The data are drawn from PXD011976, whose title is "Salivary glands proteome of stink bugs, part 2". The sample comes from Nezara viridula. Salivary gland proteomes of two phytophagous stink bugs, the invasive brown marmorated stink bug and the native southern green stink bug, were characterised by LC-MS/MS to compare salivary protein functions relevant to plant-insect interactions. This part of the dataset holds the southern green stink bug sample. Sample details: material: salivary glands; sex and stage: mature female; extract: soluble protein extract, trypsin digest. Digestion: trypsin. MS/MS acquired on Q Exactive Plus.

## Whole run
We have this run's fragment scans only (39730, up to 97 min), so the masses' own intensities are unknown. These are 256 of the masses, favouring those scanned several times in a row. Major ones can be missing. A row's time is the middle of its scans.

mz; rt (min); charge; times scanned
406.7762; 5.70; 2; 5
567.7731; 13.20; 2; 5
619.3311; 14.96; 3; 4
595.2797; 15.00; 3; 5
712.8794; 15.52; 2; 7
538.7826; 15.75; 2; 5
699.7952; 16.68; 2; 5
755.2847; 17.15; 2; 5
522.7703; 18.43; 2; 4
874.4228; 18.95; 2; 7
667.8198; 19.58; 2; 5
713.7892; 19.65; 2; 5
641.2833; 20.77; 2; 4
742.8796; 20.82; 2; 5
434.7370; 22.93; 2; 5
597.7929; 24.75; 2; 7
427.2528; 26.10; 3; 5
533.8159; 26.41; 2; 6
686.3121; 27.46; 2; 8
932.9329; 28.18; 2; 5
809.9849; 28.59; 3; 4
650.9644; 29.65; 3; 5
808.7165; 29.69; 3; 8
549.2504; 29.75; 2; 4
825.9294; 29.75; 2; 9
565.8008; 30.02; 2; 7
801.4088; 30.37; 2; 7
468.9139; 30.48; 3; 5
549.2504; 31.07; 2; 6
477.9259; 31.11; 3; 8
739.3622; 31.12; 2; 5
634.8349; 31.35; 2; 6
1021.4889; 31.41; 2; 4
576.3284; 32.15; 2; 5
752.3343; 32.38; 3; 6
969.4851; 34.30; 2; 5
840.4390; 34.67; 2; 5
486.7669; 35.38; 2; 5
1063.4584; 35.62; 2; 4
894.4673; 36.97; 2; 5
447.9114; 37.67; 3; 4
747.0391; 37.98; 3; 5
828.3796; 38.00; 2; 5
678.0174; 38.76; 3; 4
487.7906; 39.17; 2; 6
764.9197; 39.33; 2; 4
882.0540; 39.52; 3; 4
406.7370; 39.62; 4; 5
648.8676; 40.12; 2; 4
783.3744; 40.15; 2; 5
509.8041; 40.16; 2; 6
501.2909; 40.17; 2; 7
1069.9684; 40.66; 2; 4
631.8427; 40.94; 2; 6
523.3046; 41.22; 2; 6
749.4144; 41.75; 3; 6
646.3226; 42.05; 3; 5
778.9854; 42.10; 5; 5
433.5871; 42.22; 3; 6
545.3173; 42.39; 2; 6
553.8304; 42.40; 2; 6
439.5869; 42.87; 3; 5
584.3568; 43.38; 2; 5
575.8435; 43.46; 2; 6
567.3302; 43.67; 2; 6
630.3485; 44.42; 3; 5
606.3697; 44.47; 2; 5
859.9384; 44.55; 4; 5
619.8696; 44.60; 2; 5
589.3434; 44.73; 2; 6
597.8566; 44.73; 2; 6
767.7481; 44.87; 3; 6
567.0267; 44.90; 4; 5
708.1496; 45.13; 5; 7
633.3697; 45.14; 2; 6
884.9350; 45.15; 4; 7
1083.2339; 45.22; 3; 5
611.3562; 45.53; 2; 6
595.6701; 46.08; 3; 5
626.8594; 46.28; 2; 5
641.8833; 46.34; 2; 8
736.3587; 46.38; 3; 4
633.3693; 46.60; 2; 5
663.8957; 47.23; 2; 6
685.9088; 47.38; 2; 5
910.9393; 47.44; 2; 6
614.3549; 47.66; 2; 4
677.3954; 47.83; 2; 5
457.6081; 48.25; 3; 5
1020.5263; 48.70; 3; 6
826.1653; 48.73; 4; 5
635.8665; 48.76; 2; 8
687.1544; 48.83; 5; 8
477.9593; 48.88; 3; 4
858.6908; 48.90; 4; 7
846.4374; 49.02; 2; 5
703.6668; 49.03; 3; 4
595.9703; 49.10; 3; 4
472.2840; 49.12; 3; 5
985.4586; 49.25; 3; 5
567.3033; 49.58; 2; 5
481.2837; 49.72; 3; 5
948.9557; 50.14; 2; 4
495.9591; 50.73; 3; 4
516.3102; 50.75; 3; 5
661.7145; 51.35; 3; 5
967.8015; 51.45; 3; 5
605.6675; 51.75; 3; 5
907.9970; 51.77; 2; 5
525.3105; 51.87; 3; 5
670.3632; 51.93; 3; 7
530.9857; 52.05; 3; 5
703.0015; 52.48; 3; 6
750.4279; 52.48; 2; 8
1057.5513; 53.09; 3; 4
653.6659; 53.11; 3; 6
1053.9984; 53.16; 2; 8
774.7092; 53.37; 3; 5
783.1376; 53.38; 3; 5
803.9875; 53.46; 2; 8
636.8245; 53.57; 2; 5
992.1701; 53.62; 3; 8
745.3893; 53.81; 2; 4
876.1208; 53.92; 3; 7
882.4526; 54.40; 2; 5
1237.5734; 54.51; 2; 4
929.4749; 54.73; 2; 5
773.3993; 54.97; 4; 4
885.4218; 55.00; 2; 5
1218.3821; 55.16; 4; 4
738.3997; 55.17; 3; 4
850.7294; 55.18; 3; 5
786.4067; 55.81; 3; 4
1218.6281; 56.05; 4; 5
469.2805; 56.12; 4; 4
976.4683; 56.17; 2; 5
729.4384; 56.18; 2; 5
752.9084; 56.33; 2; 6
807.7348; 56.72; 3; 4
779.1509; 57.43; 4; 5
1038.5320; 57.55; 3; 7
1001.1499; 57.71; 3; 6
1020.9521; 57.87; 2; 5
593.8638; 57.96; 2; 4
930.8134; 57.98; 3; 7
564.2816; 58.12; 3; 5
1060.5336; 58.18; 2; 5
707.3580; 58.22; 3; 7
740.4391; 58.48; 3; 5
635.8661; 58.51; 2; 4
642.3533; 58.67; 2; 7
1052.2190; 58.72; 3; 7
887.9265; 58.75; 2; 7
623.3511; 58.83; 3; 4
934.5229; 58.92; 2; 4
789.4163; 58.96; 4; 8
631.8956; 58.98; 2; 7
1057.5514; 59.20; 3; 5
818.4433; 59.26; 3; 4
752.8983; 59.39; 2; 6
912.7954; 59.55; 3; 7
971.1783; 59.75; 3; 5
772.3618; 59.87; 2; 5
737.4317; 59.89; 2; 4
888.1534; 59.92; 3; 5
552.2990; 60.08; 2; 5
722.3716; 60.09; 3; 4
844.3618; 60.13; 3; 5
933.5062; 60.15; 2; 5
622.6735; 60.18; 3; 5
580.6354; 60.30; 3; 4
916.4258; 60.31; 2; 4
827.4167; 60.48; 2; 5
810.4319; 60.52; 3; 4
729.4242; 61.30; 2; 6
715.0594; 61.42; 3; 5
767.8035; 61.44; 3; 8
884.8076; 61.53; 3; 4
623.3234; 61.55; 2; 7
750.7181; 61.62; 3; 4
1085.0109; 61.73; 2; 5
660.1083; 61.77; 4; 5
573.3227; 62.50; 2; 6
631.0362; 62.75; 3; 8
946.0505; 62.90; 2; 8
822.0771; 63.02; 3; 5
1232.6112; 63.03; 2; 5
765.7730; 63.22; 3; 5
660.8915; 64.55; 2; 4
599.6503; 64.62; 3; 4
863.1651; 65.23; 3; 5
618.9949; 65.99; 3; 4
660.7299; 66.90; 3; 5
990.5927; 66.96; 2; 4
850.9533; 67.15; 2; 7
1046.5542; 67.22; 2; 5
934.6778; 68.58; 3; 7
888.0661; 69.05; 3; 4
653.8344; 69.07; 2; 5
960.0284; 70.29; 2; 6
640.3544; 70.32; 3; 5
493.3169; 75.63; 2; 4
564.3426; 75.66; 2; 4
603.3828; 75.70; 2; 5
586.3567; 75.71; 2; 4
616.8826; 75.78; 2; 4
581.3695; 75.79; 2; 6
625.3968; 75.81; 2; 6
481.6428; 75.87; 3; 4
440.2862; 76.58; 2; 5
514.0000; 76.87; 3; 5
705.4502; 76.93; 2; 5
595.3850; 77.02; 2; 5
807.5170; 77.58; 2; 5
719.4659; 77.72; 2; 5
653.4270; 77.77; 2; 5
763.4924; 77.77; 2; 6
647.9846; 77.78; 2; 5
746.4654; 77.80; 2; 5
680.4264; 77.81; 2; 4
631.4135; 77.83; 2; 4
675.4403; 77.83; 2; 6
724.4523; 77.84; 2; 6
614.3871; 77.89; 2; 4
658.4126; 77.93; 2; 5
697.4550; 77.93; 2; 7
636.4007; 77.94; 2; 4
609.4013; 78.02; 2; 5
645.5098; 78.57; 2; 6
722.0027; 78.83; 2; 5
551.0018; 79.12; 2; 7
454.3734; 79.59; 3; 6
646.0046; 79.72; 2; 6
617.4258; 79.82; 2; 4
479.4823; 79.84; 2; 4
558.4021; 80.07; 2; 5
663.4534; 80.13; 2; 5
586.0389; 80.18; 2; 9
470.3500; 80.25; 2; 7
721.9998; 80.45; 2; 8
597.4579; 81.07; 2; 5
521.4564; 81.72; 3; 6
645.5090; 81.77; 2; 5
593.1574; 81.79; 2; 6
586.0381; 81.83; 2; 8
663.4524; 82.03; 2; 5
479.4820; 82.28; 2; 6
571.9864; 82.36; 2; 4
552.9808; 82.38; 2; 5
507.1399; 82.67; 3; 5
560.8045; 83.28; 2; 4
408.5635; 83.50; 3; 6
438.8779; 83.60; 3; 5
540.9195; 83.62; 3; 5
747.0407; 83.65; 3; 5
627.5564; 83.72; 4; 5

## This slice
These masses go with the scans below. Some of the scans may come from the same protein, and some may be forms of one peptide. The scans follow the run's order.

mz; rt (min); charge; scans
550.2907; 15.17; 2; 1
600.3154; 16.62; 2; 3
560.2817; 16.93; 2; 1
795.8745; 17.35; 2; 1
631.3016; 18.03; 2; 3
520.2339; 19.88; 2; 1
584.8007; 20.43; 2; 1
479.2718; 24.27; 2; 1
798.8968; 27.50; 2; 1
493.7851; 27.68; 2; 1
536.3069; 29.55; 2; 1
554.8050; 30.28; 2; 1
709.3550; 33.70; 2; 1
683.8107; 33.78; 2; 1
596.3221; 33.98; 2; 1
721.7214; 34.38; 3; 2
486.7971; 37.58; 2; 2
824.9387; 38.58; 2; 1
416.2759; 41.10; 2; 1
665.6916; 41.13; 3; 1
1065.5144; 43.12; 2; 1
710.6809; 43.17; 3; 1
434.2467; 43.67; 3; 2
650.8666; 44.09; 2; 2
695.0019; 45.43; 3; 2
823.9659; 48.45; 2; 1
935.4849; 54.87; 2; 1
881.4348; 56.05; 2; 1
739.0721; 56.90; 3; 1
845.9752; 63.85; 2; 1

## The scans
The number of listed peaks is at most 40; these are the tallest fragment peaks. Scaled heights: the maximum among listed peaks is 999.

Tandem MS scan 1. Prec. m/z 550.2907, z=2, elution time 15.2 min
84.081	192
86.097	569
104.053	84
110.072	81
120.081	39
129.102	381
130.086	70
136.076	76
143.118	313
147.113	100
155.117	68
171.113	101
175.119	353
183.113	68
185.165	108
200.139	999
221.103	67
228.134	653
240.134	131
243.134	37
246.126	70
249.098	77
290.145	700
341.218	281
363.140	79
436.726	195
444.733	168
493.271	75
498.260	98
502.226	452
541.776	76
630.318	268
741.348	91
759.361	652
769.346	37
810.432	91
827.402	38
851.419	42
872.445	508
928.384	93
Possible identities:
#1 NLIEKPDDR 99%
Source protein: V-type proton ATPase subunit H (NEZAVI_LOCUS11914, A0A9P0MSE8)
Fragment assignments: imm(K-NH3) (84.08) | imm(L/I) (86.10) | y1 (175.12) | a2 (200.14) | b2 (228.13) | internal IE (243.13) | y2 (290.15) | b3 (341.22) | y7 2+ (436.73) | y8 2+ (493.27) | y4 (502.23) | precursor-NH3 2+ (541.78) | y5 (630.32) | y6-H2O (741.35) | y6 (759.36) | b7 (810.43) | y7 (872.45)

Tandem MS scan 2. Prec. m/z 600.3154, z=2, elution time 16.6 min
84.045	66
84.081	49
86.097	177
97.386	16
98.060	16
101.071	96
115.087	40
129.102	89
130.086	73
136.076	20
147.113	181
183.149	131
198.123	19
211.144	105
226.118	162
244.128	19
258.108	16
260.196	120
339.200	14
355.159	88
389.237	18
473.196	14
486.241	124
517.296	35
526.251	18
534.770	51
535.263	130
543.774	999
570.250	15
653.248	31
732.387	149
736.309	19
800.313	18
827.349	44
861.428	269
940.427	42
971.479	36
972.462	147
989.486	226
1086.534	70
Possible identities:
#1 LPQESQQELK 99%
Source protein: Alpha-mannosidase (NEZAVI_LOCUS5631, A0A9P0EF50)
Fragment assignments: imm(E-H2O) (84.05) | imm(K-NH3) (84.08) | imm(L/I) (86.10) | imm(Q) (101.07) | y1-H2O (129.10) | y1-NH3 (130.09) | y1 (147.11) | a2 (183.15) | internal PQ-CO (198.12) | b2 (211.14) | internal PQ (226.12) | internal QE (258.11) | y2 (260.20) | b3 (339.20) | internal PQE (355.16) | y3 (389.24) | internal QESQ (473.20) | y8-H2O 2+ (486.24) | y4 (517.30) | y9-H2O 2+ (534.77) | y9-NH3 2+ (535.26) | y9 2+ (543.77) | internal PQESQ (570.25) | y6 (732.39) | y7 (861.43) | b8 (940.43) | y8-H2O (971.48) | y8-NH3 (972.46) | y8 (989.49) | y9 (1086.53)

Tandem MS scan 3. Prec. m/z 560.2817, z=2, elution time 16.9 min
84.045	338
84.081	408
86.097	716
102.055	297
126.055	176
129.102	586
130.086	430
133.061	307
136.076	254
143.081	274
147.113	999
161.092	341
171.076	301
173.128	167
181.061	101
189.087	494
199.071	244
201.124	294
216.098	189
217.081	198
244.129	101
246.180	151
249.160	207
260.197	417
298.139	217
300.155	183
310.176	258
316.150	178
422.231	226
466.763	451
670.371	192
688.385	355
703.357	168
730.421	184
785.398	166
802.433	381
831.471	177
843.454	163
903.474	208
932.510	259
Possible identities:
#1 ESTNEGEIIK 90%
Source protein: Activator of Hsp90 ATPase AHSA1-like N-terminal domain-containing protein (NEZAVI_LOCUS1524, A0A9P0E546)
Fragment assignments: imm(E-H2O) (84.05) | imm(K-NH3) (84.08) | imm(L/I) (86.10) | a1 (102.06) | y1-H2O (129.10) | y1-NH3 (130.09) | y1 (147.11) | a2 (189.09) | b2-H2O (199.07) | internal TN (216.10) | b2 (217.08) | y2 (260.20) | internal GEI (300.16) | y6-H2O (670.37) | y6 (688.39) | y7-NH3 (785.40) | y7 (802.43) | y8 (903.47)

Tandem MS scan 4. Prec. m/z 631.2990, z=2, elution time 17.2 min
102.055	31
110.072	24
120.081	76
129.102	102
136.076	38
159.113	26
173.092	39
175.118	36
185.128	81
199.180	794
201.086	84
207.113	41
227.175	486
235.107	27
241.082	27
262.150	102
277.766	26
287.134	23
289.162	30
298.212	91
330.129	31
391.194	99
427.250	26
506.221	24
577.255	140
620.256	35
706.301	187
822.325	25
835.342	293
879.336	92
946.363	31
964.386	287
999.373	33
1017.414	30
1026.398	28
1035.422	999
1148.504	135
Possible identities:
#1 ILAEEEADESR 99%
Source protein: Uncharacterized protein (NEZAVI_LOCUS848, A0A9P0E0E1)
Fragment assignments: imm(E) (102.06) | internal AE-CO (173.09) | y1 (175.12) | internal LA (185.13) | a2 (199.18) | internal AE (201.09) | b2 (227.18) | y2 (262.15) | b3 (298.21) | internal AEE (330.13) | y3 (391.19) | b4 (427.25) | y4 (506.22) | y5 (577.26) | y6 (706.30) | y7 (835.34) | y8-H2O (946.36) | y8 (964.39) | y9-H2O (1017.41) | y9 (1035.42) | y10 (1148.50)

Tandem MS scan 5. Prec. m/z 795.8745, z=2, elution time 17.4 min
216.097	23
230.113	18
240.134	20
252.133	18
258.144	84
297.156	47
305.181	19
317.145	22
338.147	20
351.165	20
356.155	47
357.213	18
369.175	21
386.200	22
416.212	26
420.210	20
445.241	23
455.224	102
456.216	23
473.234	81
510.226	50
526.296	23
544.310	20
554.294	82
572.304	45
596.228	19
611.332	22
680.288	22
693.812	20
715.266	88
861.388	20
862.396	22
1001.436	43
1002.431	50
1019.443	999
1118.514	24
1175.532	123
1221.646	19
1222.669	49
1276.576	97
Possible identities:
#1 VSQTGVPQNEMDGTK 99%
Source protein: Activator of Hsp90 ATPase AHSA1-like N-terminal domain-containing protein (NEZAVI_LOCUS1524, A0A9P0E546)
Fragment assignments: internal SQ (216.10) | internal QT (230.11) | internal TGV-H2O (240.13) | internal TGV (258.14) | b3-H2O (297.16) | y3 (305.18) | internal SQT (317.15) | internal QTGV (386.20) | b4 (416.21) | y4 (420.21) | a5 (445.24) | b5-H2O (455.22) | b5 (473.23) | y9 2+ (510.23) | a6 (544.31) | b6-H2O (554.29) | b6 (572.30) | y6 (680.29) | y13-H2O 2+ (693.81) | internal PQNEMD (715.27) | y9-H2O (1001.44) | y9-H2O iso1 (1002.43) | y9 (1019.44) | y10 (1118.51) | y11 (1175.53) | y12 (1276.58)

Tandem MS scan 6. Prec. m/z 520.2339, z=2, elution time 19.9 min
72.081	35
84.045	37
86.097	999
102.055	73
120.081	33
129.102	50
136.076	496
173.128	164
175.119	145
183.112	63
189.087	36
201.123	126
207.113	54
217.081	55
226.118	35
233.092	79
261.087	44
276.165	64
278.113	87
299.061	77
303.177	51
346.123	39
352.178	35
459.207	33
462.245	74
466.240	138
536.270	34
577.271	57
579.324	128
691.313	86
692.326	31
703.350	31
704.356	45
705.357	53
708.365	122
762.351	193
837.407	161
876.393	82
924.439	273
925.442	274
Possible identities:
#1 YNANDWTR 99%
Source protein: NADH dehydrogenase [ubiquinone] 1 beta subcomplex subunit 6 (NEZAVI_LOCUS3522, A0A9P0E5N8)
Fragment assignments: imm(Y) (136.08) | y1 (175.12) | b2-NH3 (261.09) | y2 (276.17) | b2 (278.11) | y3 (462.25) | y4 (577.27) | y5 (691.31) | y6 (762.35) | y7 (876.39)

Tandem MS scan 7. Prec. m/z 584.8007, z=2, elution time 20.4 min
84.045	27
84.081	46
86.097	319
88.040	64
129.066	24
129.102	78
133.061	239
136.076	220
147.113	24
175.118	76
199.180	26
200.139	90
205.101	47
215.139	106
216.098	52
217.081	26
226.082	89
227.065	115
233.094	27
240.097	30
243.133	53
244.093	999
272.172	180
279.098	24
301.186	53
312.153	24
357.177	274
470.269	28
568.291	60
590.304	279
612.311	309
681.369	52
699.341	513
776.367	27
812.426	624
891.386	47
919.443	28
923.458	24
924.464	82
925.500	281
Possible identities:
#1 DQILSPNEPR 99%
Source protein: NADH dehydrogenase [ubiquinone] 1 beta subcomplex subunit 6 (NEZAVI_LOCUS3522, A0A9P0E5N8)
Fragment assignments: imm(E-H2O) (84.05) | imm(L/I) (86.10) | a1 (88.04) | y1 (175.12) | a2 (216.10) | b2-H2O (226.08) | b2-NH3 (227.07) | b2 (244.09) | y2 (272.17) | b3 (357.18) | y5 (612.31) | y6 (699.34) | y7 (812.43) | y8 (925.50)

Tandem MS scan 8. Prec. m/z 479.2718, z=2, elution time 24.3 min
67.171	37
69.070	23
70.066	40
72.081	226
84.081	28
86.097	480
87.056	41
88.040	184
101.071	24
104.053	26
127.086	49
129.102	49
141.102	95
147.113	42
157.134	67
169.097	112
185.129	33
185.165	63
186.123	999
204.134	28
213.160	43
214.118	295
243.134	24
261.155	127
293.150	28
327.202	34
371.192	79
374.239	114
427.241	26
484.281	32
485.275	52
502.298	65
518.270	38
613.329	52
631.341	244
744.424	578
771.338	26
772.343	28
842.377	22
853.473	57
Possible identities:
#1 NVIEQLGGK 99%
Source protein: V-type proton ATPase subunit H (NEZAVI_LOCUS11914, A0A9P0MSE8)
Fragment assignments: imm(V) (72.08) | imm(K-NH3) (84.08) | imm(L/I) (86.10) | a1 (87.06) | imm(Q) (101.07) | y1-H2O (129.10) | y1 (147.11) | internal VI-CO (185.17) | a2 (186.12) | y2 (204.13) | internal VI (213.16) | b2 (214.12) | internal IE (243.13) | y3 (261.16) | b3 (327.20) | internal IEQ (371.19) | y4 (374.24) | y5-NH3 (485.28) | y5 (502.30) | y6-H2O (613.33) | y6 (631.34) | y7 (744.42)

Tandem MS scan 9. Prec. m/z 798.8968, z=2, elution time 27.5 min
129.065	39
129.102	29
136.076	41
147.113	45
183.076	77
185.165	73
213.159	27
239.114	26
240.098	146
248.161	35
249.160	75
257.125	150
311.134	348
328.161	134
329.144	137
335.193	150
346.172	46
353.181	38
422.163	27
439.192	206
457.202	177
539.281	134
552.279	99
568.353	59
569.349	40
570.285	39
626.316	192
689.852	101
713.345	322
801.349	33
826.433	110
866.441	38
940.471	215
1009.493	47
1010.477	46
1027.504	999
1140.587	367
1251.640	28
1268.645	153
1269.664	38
Possible identities:
#1 EAQQISNLSSGFSTK 99%
Source protein: Activator of Hsp90 ATPase AHSA1-like N-terminal domain-containing protein (NEZAVI_LOCUS1524, A0A9P0E546)
Fragment assignments: y1-H2O (129.10) | y1 (147.11) | b2-H2O (183.08) | y2 (248.16) | internal QQ (257.13) | b3-H2O (311.13) | internal AQQ (328.16) | b3 (329.14) | y3 (335.19) | b4-H2O (439.19) | b4 (457.20) | y5 (539.28) | b5-H2O (552.28) | b5 (570.29) | y6 (626.32) | y13-H2O 2+ (689.85) | y7 (713.35) | y8 (826.43) | b8-H2O (866.44) | y9 (940.47) | y10-H2O (1009.49) | y10-NH3 (1010.48) | y10 (1027.50) | y11 (1140.59) | y12 (1268.65)

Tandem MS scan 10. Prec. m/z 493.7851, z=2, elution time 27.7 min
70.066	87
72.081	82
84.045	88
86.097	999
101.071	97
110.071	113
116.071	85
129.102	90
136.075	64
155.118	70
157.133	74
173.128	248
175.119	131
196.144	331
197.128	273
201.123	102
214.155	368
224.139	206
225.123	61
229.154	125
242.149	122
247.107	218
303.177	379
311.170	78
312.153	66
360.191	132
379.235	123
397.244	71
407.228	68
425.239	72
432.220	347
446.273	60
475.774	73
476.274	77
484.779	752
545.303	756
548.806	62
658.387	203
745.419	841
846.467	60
Possible identities:
#1 QLSILEQR 99%
Source protein: V-type proton ATPase subunit H (NEZAVI_LOCUS11914, A0A9P0MSE8)
Fragment assignments: imm(E-H2O) (84.05) | imm(L/I) (86.10) | a1 (101.07) | internal LS-CO (173.13) | y1 (175.12) | internal LS (201.12) | a2 (214.16) | b2-H2O (224.14) | b2-NH3 (225.12) | b2 (242.15) | y2 (303.18) | b3-H2O (311.17) | b3-NH3 (312.15) | b4-NH3 (425.24) | y3 (432.22) | precursor-H2O 2+ (484.78) | y4 (545.30) | y5 (658.39) | y6 (745.42)

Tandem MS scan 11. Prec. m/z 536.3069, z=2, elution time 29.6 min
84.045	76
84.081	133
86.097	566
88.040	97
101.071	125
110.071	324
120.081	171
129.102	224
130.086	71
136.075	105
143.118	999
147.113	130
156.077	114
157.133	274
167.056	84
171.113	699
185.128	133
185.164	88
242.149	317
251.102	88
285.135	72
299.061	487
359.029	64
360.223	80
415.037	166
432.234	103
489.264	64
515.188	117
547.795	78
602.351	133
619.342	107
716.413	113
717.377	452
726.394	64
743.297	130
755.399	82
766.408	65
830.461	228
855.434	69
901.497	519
Possible identities:
#1 AVAIDLENVK 99%
Source protein: Alpha-mannosidase (NEZAVI_LOCUS5631, A0A9P0EF50)
Fragment assignments: imm(E-H2O) (84.05) | imm(K-NH3) (84.08) | imm(L/I) (86.10) | imm(D) (88.04) | y1-H2O (129.10) | y1-NH3 (130.09) | a2 (143.12) | y1 (147.11) | internal AI-CO (157.13) | b2 (171.11) | internal AI (185.13) | b3 (242.15) | y3 (360.22) | y4 (489.26) | y5 (602.35) | y6 (717.38) | y7 (830.46) | y8 (901.50)

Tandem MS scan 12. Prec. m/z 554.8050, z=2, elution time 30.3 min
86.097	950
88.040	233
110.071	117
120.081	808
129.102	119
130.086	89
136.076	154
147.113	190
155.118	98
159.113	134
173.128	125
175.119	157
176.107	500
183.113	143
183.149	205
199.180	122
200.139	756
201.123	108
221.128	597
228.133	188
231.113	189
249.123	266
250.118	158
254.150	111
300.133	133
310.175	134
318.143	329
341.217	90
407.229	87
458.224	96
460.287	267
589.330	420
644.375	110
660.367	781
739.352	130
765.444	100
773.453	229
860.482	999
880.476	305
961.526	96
Possible identities:
#1 FTSLAEATLR 99%
Source protein: Alpha-mannosidase (NEZAVI_LOCUS5631, A0A9P0EF50)
Fragment assignments: imm(L/I) (86.10) | imm(F) (120.08) | internal SL-CO (173.13) | y1 (175.12) | internal SL-H2O (183.11) | internal SL (201.12) | a2 (221.13) | b2-H2O (231.11) | b2 (249.12) | b3-H2O (318.14) | y4 (460.29) | y5 (589.33) | y6 (660.37) | y7 (773.45) | y8 (860.48) | y9 (961.53)

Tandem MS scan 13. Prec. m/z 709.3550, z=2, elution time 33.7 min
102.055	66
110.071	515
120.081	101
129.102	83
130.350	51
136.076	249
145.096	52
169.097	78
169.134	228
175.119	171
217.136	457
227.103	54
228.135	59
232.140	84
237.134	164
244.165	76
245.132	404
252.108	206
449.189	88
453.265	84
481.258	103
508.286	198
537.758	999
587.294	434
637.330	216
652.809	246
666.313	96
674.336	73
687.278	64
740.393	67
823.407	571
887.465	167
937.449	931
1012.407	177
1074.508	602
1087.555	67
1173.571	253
Possible identities:
#1 LMVHNWEYLGR 99%
Source protein: V-type proton ATPase subunit H (NEZAVI_LOCUS11914, A0A9P0MSE8)
Fragment assignments: imm(E) (102.06) | imm(H) (110.07) | imm(Y) (136.08) | y1 (175.12) | a2 (217.14) | y2 (232.14) | internal VH (237.13) | b2 (245.13) | internal HN (252.11) | a4 (453.27) | b4 (481.26) | y4 (508.29) | y8 2+ (537.76) | y9 2+ (587.29) | y5 (637.33) | y10 2+ (652.81) | y6 (823.41) | y7 (937.45) | y8 (1074.51) | y9 (1173.57)

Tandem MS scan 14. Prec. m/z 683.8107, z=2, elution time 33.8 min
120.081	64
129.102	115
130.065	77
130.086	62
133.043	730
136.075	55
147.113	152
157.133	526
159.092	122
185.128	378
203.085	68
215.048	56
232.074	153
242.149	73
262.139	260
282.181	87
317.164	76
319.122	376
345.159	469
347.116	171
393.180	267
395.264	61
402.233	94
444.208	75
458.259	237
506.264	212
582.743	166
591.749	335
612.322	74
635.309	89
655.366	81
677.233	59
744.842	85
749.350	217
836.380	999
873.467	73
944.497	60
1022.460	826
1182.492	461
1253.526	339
Possible identities:
#1 IAC(+57.02)WSNELMDK 99%
Source protein: V-type proton ATPase subunit H (NEZAVI_LOCUS11914, A0A9P0MSE8)
Fragment assignments: y1-H2O (129.10) | y1-NH3 (130.09) | imm(C(cam)) (133.04) | y1 (147.11) | a2 (157.13) | imm(W) (159.09) | b2 (185.13) | internal AC(+57.02) (232.07) | y2 (262.14) | a3 (317.16) | internal C(+57.02)W-CO (319.12) | b3 (345.16) | internal C(+57.02)W (347.12) | y3 (393.18) | internal SNEL (444.21) | y4 (506.26) | y9-H2O 2+ (582.74) | y9 2+ (591.75) | y5 (635.31) | y6 (749.35) | y7 (836.38) | y8 (1022.46) | y9 (1182.49) | y10 (1253.53)

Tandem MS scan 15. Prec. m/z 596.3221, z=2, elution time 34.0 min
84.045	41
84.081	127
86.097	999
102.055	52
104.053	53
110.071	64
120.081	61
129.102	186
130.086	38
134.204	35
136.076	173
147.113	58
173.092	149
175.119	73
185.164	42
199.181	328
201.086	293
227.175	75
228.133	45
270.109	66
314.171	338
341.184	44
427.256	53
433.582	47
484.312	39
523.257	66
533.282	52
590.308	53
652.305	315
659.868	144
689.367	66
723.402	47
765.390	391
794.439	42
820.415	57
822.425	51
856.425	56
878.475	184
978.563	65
Possible identities:
#1 AELLLEQYGR 99%
Source protein: Alpha-mannosidase (NEZAVI_LOCUS5631, A0A9P0EF50)
Fragment assignments: imm(E-H2O) (84.05) | imm(L/I) (86.10) | imm(E) (102.06) | imm(Y) (136.08) | a2 (173.09) | y1 (175.12) | internal LL-CO (199.18) | b2 (201.09) | internal LL (227.18) | b3 (314.17) | b4 (427.26) | y5 (652.31) | y6 (765.39) | y7 (878.48)

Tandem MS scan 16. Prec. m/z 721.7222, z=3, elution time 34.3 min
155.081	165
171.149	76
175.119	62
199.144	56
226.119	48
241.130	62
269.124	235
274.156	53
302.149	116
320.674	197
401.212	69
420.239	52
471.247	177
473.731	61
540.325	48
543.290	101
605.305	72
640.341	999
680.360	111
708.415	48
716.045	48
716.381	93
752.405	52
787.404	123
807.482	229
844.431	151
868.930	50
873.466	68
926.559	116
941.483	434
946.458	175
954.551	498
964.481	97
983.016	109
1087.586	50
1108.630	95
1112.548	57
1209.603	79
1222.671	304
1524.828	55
Possible identities:
#1 VVANRPAVFPGNPGFPAAPER 99%
Source protein: NADH dehydrogenase [ubiquinone] 1 beta subcomplex subunit 6 (NEZAVI_LOCUS3522, A0A9P0E5N8)
Fragment assignments: internal PG (155.08) | a2 (171.15) | y1 (175.12) | b2 (199.14) | internal PGN (269.12) | internal FPG (302.15) | y6 2+ (320.67) | y3 (401.21) | y9 2+ (471.25) | b5 (540.33) | y5 (543.29) | y12 2+ (605.31) | y6 (640.34) | b14-NH3 2+ (680.36) | b7 (708.42) | precursor-NH3 3+ (716.05) | precursor-NH3 3+ iso1 (716.38) | y7 (787.40) | b8 (807.48) | y8 (844.43) | b18-NH3 2+ (873.47) | a9 (926.56) | y9 (941.48) | b9 (954.55) | y19 2+ (983.02) | b11 (1108.63) | y11 (1112.55) | y12 (1209.60) | b12 (1222.67)

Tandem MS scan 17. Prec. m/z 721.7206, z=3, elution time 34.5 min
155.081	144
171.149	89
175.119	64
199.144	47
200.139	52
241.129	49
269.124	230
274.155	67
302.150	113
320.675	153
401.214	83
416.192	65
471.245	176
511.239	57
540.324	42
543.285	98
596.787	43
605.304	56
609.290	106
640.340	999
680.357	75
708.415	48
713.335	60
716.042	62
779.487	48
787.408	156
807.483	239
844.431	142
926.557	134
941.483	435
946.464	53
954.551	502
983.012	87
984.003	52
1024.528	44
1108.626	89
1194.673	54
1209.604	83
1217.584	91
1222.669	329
Same precursor as scan 16 and at about the same time. Shared peaks include that scan's y6 2+, y7, y8, y9, y9 2+, y12, y12 2+ and y19 2+.
Possible identities:
#1 VVANRPAVFPGNPGFPAAPER 99%
Source protein: NADH dehydrogenase [ubiquinone] 1 beta subcomplex subunit 6 (NEZAVI_LOCUS3522, A0A9P0E5N8)
Fragment assignments: internal PG (155.08) | a2 (171.15) | y1 (175.12) | b2 (199.14) | internal PGN (269.12) | internal FPG (302.15) | y6 2+ (320.68) | y3 (401.21) | internal FPGN (416.19) | y9 2+ (471.25) | b5 (540.32) | y5 (543.29) | y12-NH3 2+ (596.79) | y12 2+ (605.30) | y6 (640.34) | b14-NH3 2+ (680.36) | b7 (708.42) | precursor-NH3 3+ (716.04) | a8 (779.49) | y7 (787.41) | b8 (807.48) | y8 (844.43) | a9 (926.56) | y9 (941.48) | b9 (954.55) | y19 2+ (983.01) | b11 (1108.63) | a12 (1194.67) | y12 (1209.60) | b12 (1222.67)

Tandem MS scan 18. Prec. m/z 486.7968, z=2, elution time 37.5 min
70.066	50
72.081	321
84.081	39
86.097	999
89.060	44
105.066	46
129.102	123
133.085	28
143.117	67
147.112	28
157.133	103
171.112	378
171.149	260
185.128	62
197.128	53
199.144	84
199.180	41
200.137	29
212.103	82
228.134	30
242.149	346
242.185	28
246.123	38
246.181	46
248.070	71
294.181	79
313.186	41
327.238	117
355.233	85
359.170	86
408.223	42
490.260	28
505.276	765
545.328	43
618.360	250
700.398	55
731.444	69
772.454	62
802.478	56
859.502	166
Possible identities:
#1 LGAIIPNFK 99%
Source protein: 1-Cys peroxiredoxin (NEZAVI_LOCUS12877, A0A9P0HLU8)
Fragment assignments: imm(P) (70.07) | imm(K-NH3) (84.08) | imm(L/I) (86.10) | y1-H2O (129.10) | a2 (143.12) | y1 (147.11) | internal AI-CO (157.13) | b2 (171.11) | internal AI (185.13) | internal PN (212.10) | b3 (242.15) | y2 (294.18) | a4 (327.24) | b4 (355.23) | internal PNF (359.17) | y3 (408.22) | y4 (505.28) | y5 (618.36) | y6 (731.44) | y7 (802.48) | y8 (859.50)

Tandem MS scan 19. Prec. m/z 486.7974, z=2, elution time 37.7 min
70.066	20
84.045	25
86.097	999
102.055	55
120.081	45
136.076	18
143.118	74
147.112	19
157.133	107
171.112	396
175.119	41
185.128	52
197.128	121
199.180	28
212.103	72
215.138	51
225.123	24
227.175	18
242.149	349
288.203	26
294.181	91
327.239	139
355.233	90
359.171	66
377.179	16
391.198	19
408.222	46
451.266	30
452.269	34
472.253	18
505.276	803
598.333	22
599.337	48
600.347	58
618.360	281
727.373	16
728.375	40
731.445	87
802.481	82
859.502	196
Same precursor as scan 18 and at about the same time. The peaks in common include scan 18's y1, y2, y3, y4, y5, y6, y7 and y8.
Possible identities:
#1 LGAIIPNFK 99%
Source protein: 1-Cys peroxiredoxin (NEZAVI_LOCUS12877, A0A9P0HLU8)
Fragment assignments: imm(P) (70.07) | imm(L/I) (86.10) | imm(F) (120.08) | a2 (143.12) | y1 (147.11) | internal AI-CO (157.13) | b2 (171.11) | internal AI (185.13) | internal II-CO (199.18) | internal PN (212.10) | internal II (227.18) | b3 (242.15) | y2 (294.18) | a4 (327.24) | b4 (355.23) | internal PNF (359.17) | y3-NH3 (391.20) | y3 (408.22) | internal IPNF (472.25) | y4 (505.28) | y5 (618.36) | y6 (731.45) | y7 (802.48) | y8 (859.50)

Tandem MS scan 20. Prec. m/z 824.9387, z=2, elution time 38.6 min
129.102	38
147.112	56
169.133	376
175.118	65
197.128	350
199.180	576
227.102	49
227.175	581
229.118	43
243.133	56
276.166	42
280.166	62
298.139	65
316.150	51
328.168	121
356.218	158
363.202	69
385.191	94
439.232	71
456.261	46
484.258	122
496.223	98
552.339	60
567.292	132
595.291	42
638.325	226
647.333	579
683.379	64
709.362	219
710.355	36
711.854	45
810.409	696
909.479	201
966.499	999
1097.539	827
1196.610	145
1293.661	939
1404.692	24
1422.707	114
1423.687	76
Possible identities:
#1 LLEPVMGVTAAQYTR 99%
Source protein: NADH dehydrogenase [ubiquinone] 1 beta subcomplex subunit 6 (NEZAVI_LOCUS3522, A0A9P0E5N8)
Fragment assignments: internal PV-CO (169.13) | y1 (175.12) | internal PV (197.13) | a2 (199.18) | internal EP (227.10) | b2 (227.18) | internal LE (243.13) | y2 (276.17) | internal PVM (328.17) | b3 (356.22) | internal PVMG (385.19) | y3 (439.23) | internal PVMGV (484.26) | b5 (552.34) | y4 (567.29) | y5 (638.33) | y12 2+ (647.33) | b6 (683.38) | y6 (709.36) | y13 2+ (711.85) | y7 (810.41) | y8 (909.48) | y9 (966.50) | y10 (1097.54) | y11 (1196.61) | y12 (1293.66) | y13-H2O (1404.69) | y13 (1422.71)

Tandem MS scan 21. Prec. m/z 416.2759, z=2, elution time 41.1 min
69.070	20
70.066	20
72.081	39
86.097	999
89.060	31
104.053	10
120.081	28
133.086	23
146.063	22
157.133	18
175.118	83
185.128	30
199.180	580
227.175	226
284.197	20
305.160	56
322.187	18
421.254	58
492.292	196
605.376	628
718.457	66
Possible identities:
#1 IILAVFR 99%
Source protein: V-type proton ATPase subunit H (NEZAVI_LOCUS11914, A0A9P0MSE8)
Fragment assignments: imm(V) (72.08) | imm(L/I) (86.10) | imm(F) (120.08) | internal LA-CO (157.13) | y1 (175.12) | internal LA (185.13) | a2 (199.18) | b2 (227.18) | internal LAV (284.20) | y2-NH3 (305.16) | y2 (322.19) | y3 (421.25) | y4 (492.29) | y5 (605.38) | y6 (718.46)

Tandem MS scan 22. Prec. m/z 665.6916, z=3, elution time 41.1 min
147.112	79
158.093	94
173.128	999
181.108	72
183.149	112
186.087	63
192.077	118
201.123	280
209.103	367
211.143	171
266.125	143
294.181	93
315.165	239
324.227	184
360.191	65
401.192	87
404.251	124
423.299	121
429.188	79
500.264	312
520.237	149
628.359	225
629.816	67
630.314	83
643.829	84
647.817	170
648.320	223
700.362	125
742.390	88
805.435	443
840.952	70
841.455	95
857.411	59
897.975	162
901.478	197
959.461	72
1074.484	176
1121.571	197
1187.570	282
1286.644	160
Possible identities:
#1 SINAPLLVIDESDKPPMR 99%
Source protein: Nuclear pore protein (NEZAVI_LOCUS61, A0A9P0DZZ3)
Fragment assignments: y1-NH3 (158.09) | a2 (173.13) | internal PL-CO (183.15) | internal NA (186.09) | b2 (201.12) | internal PL (211.14) | b3 (315.17) | internal PLL (324.23) | internal PLLV (423.30) | y4 (500.26) | y5 (628.36) | y11 2+ (643.83) | y12 2+ (700.36) | y14 2+ (805.44) | y15 2+ (840.95) | y15 2+ iso1 (841.46) | y16 2+ (897.98) | y8 (959.46) | y9 (1074.48) | y10 (1187.57) | y11 (1286.64)

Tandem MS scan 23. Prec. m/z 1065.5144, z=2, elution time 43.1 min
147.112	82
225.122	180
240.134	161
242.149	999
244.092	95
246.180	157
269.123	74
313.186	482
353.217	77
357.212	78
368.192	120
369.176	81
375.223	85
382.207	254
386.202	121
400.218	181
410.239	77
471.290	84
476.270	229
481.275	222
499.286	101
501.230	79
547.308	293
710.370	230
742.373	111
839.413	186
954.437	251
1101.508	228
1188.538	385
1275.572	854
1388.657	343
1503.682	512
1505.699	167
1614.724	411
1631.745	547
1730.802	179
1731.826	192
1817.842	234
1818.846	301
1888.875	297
Possible identities:
#1 LQASVQDLSSFDEYATEVK 99%
Source protein: V-type proton ATPase subunit H (NEZAVI_LOCUS11914, A0A9P0MSE8)
Fragment assignments: y1 (147.11) | b2-NH3 (225.12) | b2 (242.15) | internal QD (244.09) | y2 (246.18) | b3 (313.19) | y3-H2O (357.21) | y3 (375.22) | b4-H2O (382.21) | internal QASV (386.20) | b4 (400.22) | a5 (471.29) | y4 (476.27) | b5-H2O (481.28) | b5 (499.29) | y5 (547.31) | y6 (710.37) | b7 (742.37) | y7 (839.41) | y8 (954.44) | y9 (1101.51) | y10 (1188.54) | y11 (1275.57) | y12 (1388.66) | y13 (1503.68) | y14-NH3 (1614.72) | y14 (1631.75) | y15 (1730.80) | y16 (1817.84) | y16 iso1 (1818.85) | y17 (1888.88)

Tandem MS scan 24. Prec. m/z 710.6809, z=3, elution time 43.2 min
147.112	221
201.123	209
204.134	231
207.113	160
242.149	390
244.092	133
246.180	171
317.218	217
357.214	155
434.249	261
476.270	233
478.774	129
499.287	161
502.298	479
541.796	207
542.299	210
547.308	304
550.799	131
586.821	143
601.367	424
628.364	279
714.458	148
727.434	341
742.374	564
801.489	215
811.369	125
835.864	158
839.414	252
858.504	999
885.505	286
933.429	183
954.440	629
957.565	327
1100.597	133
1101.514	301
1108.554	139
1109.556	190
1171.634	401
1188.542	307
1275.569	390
The same neutral mass as scan 23, at another charge and at about the same time. Shared peaks include that scan's y2, y4, y5, y7, y8, y9, y10 and y11.
Possible identities:
#1 LQASVQDLSSFDEYATEVK 99%
Source protein: V-type proton ATPase subunit H (NEZAVI_LOCUS11914, A0A9P0MSE8)
Fragment assignments: y1 (147.11) | b2 (242.15) | y2 (246.18) | y3-H2O (357.21) | y4 (476.27) | b5 (499.29) | y5 (547.31) | b7 (742.37) | y7 (839.41) | y8 (954.44) | y9 (1101.51) | y10 (1188.54) | y11 (1275.57)

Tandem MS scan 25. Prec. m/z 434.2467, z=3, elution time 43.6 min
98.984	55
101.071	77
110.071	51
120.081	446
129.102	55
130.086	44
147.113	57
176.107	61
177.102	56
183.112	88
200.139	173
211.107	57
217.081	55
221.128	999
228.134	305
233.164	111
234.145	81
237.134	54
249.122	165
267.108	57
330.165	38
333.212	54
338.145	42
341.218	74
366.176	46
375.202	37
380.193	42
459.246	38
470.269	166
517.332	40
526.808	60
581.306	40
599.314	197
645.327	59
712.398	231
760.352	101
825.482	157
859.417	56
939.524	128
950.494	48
Possible identities:
#1 TFLNLLEHVSK 99%
Source protein: V-type proton ATPase subunit H (NEZAVI_LOCUS11914, A0A9P0MSE8)
Fragment assignments: imm(H) (110.07) | imm(F) (120.08) | y1-H2O (129.10) | y1-NH3 (130.09) | y1 (147.11) | internal LN-CO (200.14) | a2 (221.13) | internal LN (228.13) | y2 (234.15) | internal HV (237.13) | b2 (249.12) | internal EH (267.11) | y3 (333.21) | internal LNL (341.22) | internal EHV (366.18) | internal FLN (375.20) | internal LEH (380.19) | y4 (470.27) | y9 2+ (526.81) | y5-H2O (581.31) | y5 (599.31) | y6 (712.40) | y7 (825.48) | y8 (939.52)
Looks chimeric with: LSELVDWFHR, 3+, precursor 434.56. Ions: b3 (330.17) | y3 (459.25) | y4 (645.33) | y5 (760.35) | y6 (859.42)

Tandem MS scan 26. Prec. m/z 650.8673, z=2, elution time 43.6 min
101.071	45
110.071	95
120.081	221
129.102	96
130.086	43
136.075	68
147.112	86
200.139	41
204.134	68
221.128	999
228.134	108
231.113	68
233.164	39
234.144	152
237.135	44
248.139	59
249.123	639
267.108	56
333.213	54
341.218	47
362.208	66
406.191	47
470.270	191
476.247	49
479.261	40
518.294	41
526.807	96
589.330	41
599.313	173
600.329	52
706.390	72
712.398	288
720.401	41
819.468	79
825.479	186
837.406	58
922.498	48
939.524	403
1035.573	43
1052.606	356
Same neutral mass as scan 25, in a different charge state and at about the same time. Shared peaks include that scan's y2, y3, y4, y5, y6, y7, y8 and y9 2+.
Possible identities:
#1 TFLNLLEHVSK 99%
Source protein: V-type proton ATPase subunit H (NEZAVI_LOCUS11914, A0A9P0MSE8)
Fragment assignments: imm(H) (110.07) | imm(F) (120.08) | y1-H2O (129.10) | y1-NH3 (130.09) | y1 (147.11) | internal LN-CO (200.14) | a2 (221.13) | internal LN (228.13) | b2-H2O (231.11) | y2 (234.14) | internal HV (237.14) | b2 (249.12) | internal EH (267.11) | y3 (333.21) | internal LNL (341.22) | b3 (362.21) | y4 (470.27) | b4 (476.25) | internal LEHV (479.26) | y9-NH3 2+ (518.29) | y9 2+ (526.81) | b5 (589.33) | y5 (599.31) | y6 (712.40) | y7 (825.48) | y8-NH3 (922.50) | y8 (939.52) | y9-NH3 (1035.57) | y9 (1052.61)

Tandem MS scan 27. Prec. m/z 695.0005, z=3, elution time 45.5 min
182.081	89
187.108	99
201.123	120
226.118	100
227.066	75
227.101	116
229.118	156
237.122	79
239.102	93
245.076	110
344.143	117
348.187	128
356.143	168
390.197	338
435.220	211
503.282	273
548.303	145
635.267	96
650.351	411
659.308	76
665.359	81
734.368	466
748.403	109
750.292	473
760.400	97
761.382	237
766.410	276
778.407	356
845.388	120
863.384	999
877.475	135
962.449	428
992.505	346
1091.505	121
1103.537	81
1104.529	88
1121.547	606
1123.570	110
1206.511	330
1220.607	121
Possible identities:
#1 KFDDEDIVEDVQFLNEK 99%
Source protein: V-type proton ATPase subunit H (NEZAVI_LOCUS11914, A0A9P0MSE8)
Fragment assignments: internal DI-CO (201.12) | internal DE-H2O (227.07) | internal DI (229.12) | internal DE (245.08) | internal VED (344.14) | y3 (390.20) | y4 (503.28) | b5 (635.27) | y5 (650.35) | b6 (750.29) | y6-H2O (760.40) | y6-NH3 (761.38) | y6 (778.41) | b7 (863.38) | y7 (877.48) | b8 (962.45) | y8 (992.51) | b9 (1091.51) | y9-H2O (1103.54) | y9-NH3 (1104.53) | y9 (1121.55) | b10 (1206.51) | y10 (1220.61)

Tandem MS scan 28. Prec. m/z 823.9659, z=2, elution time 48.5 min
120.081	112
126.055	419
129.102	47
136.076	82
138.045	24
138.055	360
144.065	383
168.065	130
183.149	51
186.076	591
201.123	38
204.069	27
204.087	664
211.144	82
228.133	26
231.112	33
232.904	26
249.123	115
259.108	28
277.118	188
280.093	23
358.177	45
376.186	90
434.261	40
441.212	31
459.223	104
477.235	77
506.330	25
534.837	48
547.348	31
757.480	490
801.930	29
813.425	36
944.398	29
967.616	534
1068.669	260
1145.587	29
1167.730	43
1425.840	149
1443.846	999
Possible identities:
#1 EFVTPIPIISLSK, carrying O-linked sugar of composition HexNAc1 (+203.079 Da) at an undetermined site 90%
Source protein: Endocuticle structural glycoprotein SgAbd-2 (NEZAVI_LOCUS2146, A0A9P0E712)
Fragment assignments: imm(F) (120.08) | y1-H2O (129.10) | ox HexNAc fragment (138.06) | ox HexNAc fragment (144.07) | ox HexNAc-2H2O (168.07) | internal PI-CO (183.15) | ox HexNAc-H2O (186.08) | internal VT (201.12) | ox HexNAc (204.09) | internal PI (211.14) | a2 (249.12) | b2-H2O (259.11) | b2 (277.12) | b3-H2O (358.18) | b3 (376.19) | y4 (434.26) | b4-H2O (459.22) | b4 (477.24) | y10 2+ (534.84) | y5 (547.35) | y7 (757.48) | y9 (967.62) | y10 (1068.67) | y11 (1167.73) | Y0 (1443.85)

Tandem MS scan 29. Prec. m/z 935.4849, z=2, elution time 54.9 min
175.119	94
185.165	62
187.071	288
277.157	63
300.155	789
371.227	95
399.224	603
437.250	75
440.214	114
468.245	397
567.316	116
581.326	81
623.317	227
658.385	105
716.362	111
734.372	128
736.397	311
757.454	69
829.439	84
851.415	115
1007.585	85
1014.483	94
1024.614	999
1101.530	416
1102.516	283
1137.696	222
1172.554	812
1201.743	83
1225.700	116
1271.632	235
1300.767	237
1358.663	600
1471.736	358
Possible identities:
#1 DALVLSVASYDIGEYVR 99%
Source protein: V-type proton ATPase subunit H (NEZAVI_LOCUS11914, A0A9P0MSE8)
Fragment assignments: y1 (175.12) | b2 (187.07) | b3 (300.16) | a4 (371.23) | b4 (399.22) | y3 (437.25) | b6-H2O (581.33) | y5 (623.32) | y6 (736.40) | y7 (851.42) | y8 (1014.48) | y9 (1101.53) | y10 (1172.55) | y11 (1271.63) | y12 (1358.66) | y13 (1471.74)

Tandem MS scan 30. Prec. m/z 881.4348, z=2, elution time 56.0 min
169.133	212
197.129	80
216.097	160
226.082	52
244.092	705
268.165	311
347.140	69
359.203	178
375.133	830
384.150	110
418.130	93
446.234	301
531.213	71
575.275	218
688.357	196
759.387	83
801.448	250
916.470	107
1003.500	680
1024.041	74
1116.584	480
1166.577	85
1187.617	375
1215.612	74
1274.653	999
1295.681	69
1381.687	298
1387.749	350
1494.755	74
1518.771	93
Possible identities:
#1 NEMISALSDLLESPSR 99%
Source protein: Nuclear pore protein (NEZAVI_LOCUS61, A0A9P0DZZ3)
Fragment assignments: a2 (216.10) | b2-H2O (226.08) | b2 (244.09) | a3 (347.14) | y3 (359.20) | b3 (375.13) | y4 (446.23) | y5 (575.28) | y6 (688.36) | y7 (801.45) | y8 (916.47) | y9 (1003.50) | y10 (1116.58) | y12 (1274.65) | y13 (1387.75) | y14 (1518.77)

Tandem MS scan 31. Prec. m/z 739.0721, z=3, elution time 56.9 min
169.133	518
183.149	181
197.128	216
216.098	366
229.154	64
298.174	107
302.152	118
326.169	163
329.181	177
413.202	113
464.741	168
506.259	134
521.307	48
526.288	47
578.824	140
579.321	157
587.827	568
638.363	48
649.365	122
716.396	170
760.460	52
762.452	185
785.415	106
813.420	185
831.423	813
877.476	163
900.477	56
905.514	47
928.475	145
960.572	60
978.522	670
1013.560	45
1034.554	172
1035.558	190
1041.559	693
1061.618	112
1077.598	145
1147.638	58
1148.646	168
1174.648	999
Possible identities:
#1 KTFEPLDPIPVTDIQNFLK 99%
Source protein: Nuclear pore protein (NEZAVI_LOCUS61, A0A9P0DZZ3)
Fragment assignments: internal PV-CO (169.13) | internal PV (197.13) | internal PVT (298.17) | internal PLD (326.17) | internal PVTD (413.20) | b8 2+ (464.74) | b4 (506.26) | y4 (521.31) | internal PVTDI (526.29) | y10-H2O 2+ (578.82) | y10 2+ (587.83) | y5 (649.37) | b6 (716.40) | y6 (762.45) | b7-H2O (813.42) | b7 (831.42) | y7 (877.48) | a8 (900.48) | b8 (928.48) | y8 (978.52) | a9 (1013.56) | b9 (1041.56) | y9 (1077.60) | y10 (1174.65)
Looks chimeric with: TNIIENLVLGYAR, 2+, precursor 738.42. Ions: b2 (216.10) | b3 (329.18) | y5 (579.32) | y8 (905.51) | y9 (1034.55) | y10 (1147.64)

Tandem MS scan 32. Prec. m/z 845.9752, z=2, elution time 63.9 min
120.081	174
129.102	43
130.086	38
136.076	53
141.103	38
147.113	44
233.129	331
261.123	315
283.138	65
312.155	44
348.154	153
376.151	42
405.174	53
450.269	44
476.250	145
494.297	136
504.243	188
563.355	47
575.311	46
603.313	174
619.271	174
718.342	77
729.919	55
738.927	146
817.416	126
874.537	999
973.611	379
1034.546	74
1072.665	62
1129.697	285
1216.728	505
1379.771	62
Possible identities:
#1 VDPYSGVVPGLLSIFK 99%
Source protein: Nuclear pore protein (NEZAVI_LOCUS61, A0A9P0DZZ3)
Fragment assignments: imm(F) (120.08) | y1-H2O (129.10) | y1-NH3 (130.09) | imm(Y) (136.08) | y1 (147.11) | internal PY-CO (233.13) | internal PY (261.12) | b3 (312.16) | internal PYS (348.15) | internal DPY (376.15) | internal PYSG (405.17) | y4 (494.30) | internal PYSGV (504.24) | internal PYSGVV (603.31) | b6 (619.27) | b7 (718.34) | y14-H2O 2+ (729.92) | y14 2+ (738.93) | b8 (817.42) | y8 (874.54) | y9 (973.61) | y10 (1072.67) | y11 (1129.70) | y12 (1216.73)

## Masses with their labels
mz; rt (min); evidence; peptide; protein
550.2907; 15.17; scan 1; NLIEKPDDR; V-type proton ATPase subunit H (A0A9P0MSE8)
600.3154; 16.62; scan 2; LPQESQQELK; Alpha-mannosidase (A0A9P0EF50)
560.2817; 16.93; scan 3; ESTNEGEIIK; Activator of Hsp90 ATPase AHSA1-like N-terminal domain-containing protein (A0A9P0E546)
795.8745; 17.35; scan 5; VSQTGVPQNEMDGTK; Activator of Hsp90 ATPase AHSA1-like N-terminal domain-containing protein (A0A9P0E546)
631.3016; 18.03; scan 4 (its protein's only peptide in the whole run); ILAEEEADESR; Uncharacterized protein (A0A9P0E0E1) (rests on one peptide)
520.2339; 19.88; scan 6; YNANDWTR; NADH dehydrogenase [ubiquinone] 1 beta subcomplex subunit 6 (A0A9P0E5N8)
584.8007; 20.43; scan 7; DQILSPNEPR; NADH dehydrogenase [ubiquinone] 1 beta subcomplex subunit 6 (A0A9P0E5N8)
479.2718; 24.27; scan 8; NVIEQLGGK; V-type proton ATPase subunit H (A0A9P0MSE8)
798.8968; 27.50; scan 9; EAQQISNLSSGFSTK; Activator of Hsp90 ATPase AHSA1-like N-terminal domain-containing protein (A0A9P0E546)
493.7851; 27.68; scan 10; QLSILEQR; V-type proton ATPase subunit H (A0A9P0MSE8)
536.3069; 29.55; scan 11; AVAIDLENVK; Alpha-mannosidase (A0A9P0EF50)
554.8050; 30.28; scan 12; FTSLAEATLR; Alpha-mannosidase (A0A9P0EF50)
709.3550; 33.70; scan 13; LMVHNWEYLGR; V-type proton ATPase subunit H (A0A9P0MSE8)
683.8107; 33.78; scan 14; IAC(+57.02)WSNELMDK; V-type proton ATPase subunit H (A0A9P0MSE8)
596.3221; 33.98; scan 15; AELLLEQYGR; Alpha-mannosidase (A0A9P0EF50)
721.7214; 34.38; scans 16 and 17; VVANRPAVFPGNPGFPAAPER; NADH dehydrogenase [ubiquinone] 1 beta subcomplex subunit 6 (A0A9P0E5N8)
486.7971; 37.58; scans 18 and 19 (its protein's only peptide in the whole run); LGAIIPNFK; 1-Cys peroxiredoxin (A0A9P0HLU8) (rests on one peptide)
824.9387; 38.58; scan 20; LLEPVMGVTAAQYTR; NADH dehydrogenase [ubiquinone] 1 beta subcomplex subunit 6 (A0A9P0E5N8)
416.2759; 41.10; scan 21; IILAVFR; V-type proton ATPase subunit H (A0A9P0MSE8)
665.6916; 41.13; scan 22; SINAPLLVIDESDKPPMR; Nuclear pore protein (A0A9P0DZZ3)
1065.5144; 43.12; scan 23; LQASVQDLSSFDEYATEVK; V-type proton ATPase subunit H (A0A9P0MSE8)
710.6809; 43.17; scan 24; LQASVQDLSSFDEYATEVK; V-type proton ATPase subunit H (A0A9P0MSE8)
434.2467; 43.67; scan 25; TFLNLLEHVSK; V-type proton ATPase subunit H (A0A9P0MSE8)
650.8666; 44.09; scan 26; TFLNLLEHVSK; V-type proton ATPase subunit H (A0A9P0MSE8)
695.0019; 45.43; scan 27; KFDDEDIVEDVQFLNEK; V-type proton ATPase subunit H (A0A9P0MSE8)
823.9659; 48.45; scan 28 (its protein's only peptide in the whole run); EFVTPIPIISLSK plus O-linked sugar of composition HexNAc1 (+203.079 Da), site not determined; Endocuticle structural glycoprotein SgAbd-2 (A0A9P0E712) (rests on one peptide)
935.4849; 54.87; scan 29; DALVLSVASYDIGEYVR; V-type proton ATPase subunit H (A0A9P0MSE8)
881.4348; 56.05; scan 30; NEMISALSDLLESPSR; Nuclear pore protein (A0A9P0DZZ3)
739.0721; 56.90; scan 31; KTFEPLDPIPVTDIQNFLK; Nuclear pore protein (A0A9P0DZZ3)
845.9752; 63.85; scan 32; VDPYSGVVPGLLSIFK; Nuclear pore protein (A0A9P0DZZ3)

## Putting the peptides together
- Scans 1, 8, 10, 13, 14, 21, 23, 24, 25, 26, 27 and 29: 10 peptides of V-type proton ATPase subunit H (NEZAVI_LOCUS11914, A0A9P0MSE8). These scans cover residues 92-102, 164-174, 282-297, 315-358, 401-417, 424-432 and 457-467 of its 488 residues.
- Scans 2, 11, 12 and 15: 4 peptides of Alpha-mannosidase (NEZAVI_LOCUS5631, A0A9P0EF50). These scans cover residues 327-336, 339-348, 637-646 and 1079-1088 of its 1101 residues.
- Scans 3, 5 and 9: 3 peptides of Activator of Hsp90 ATPase AHSA1-like N-terminal domain-containing protein (NEZAVI_LOCUS1524, A0A9P0E546). These scans cover residues 126-135, 178-192 and 311-325 of its 346 residues.
- Scans 6, 7, 16, 17 and 20: 4 peptides of NADH dehydrogenase [ubiquinone] 1 beta subcomplex subunit 6 (NEZAVI_LOCUS3522, A0A9P0E5N8). These scans cover residues 41-50, 77-91, 113-120 and 126-146 of its 162 residues.
- Scans 22, 30, 31 and 32: 4 peptides of Nuclear pore protein (NEZAVI_LOCUS61, A0A9P0DZZ3). These scans cover residues 82-100, 348-363, 507-524 and 587-602 of its 823 residues.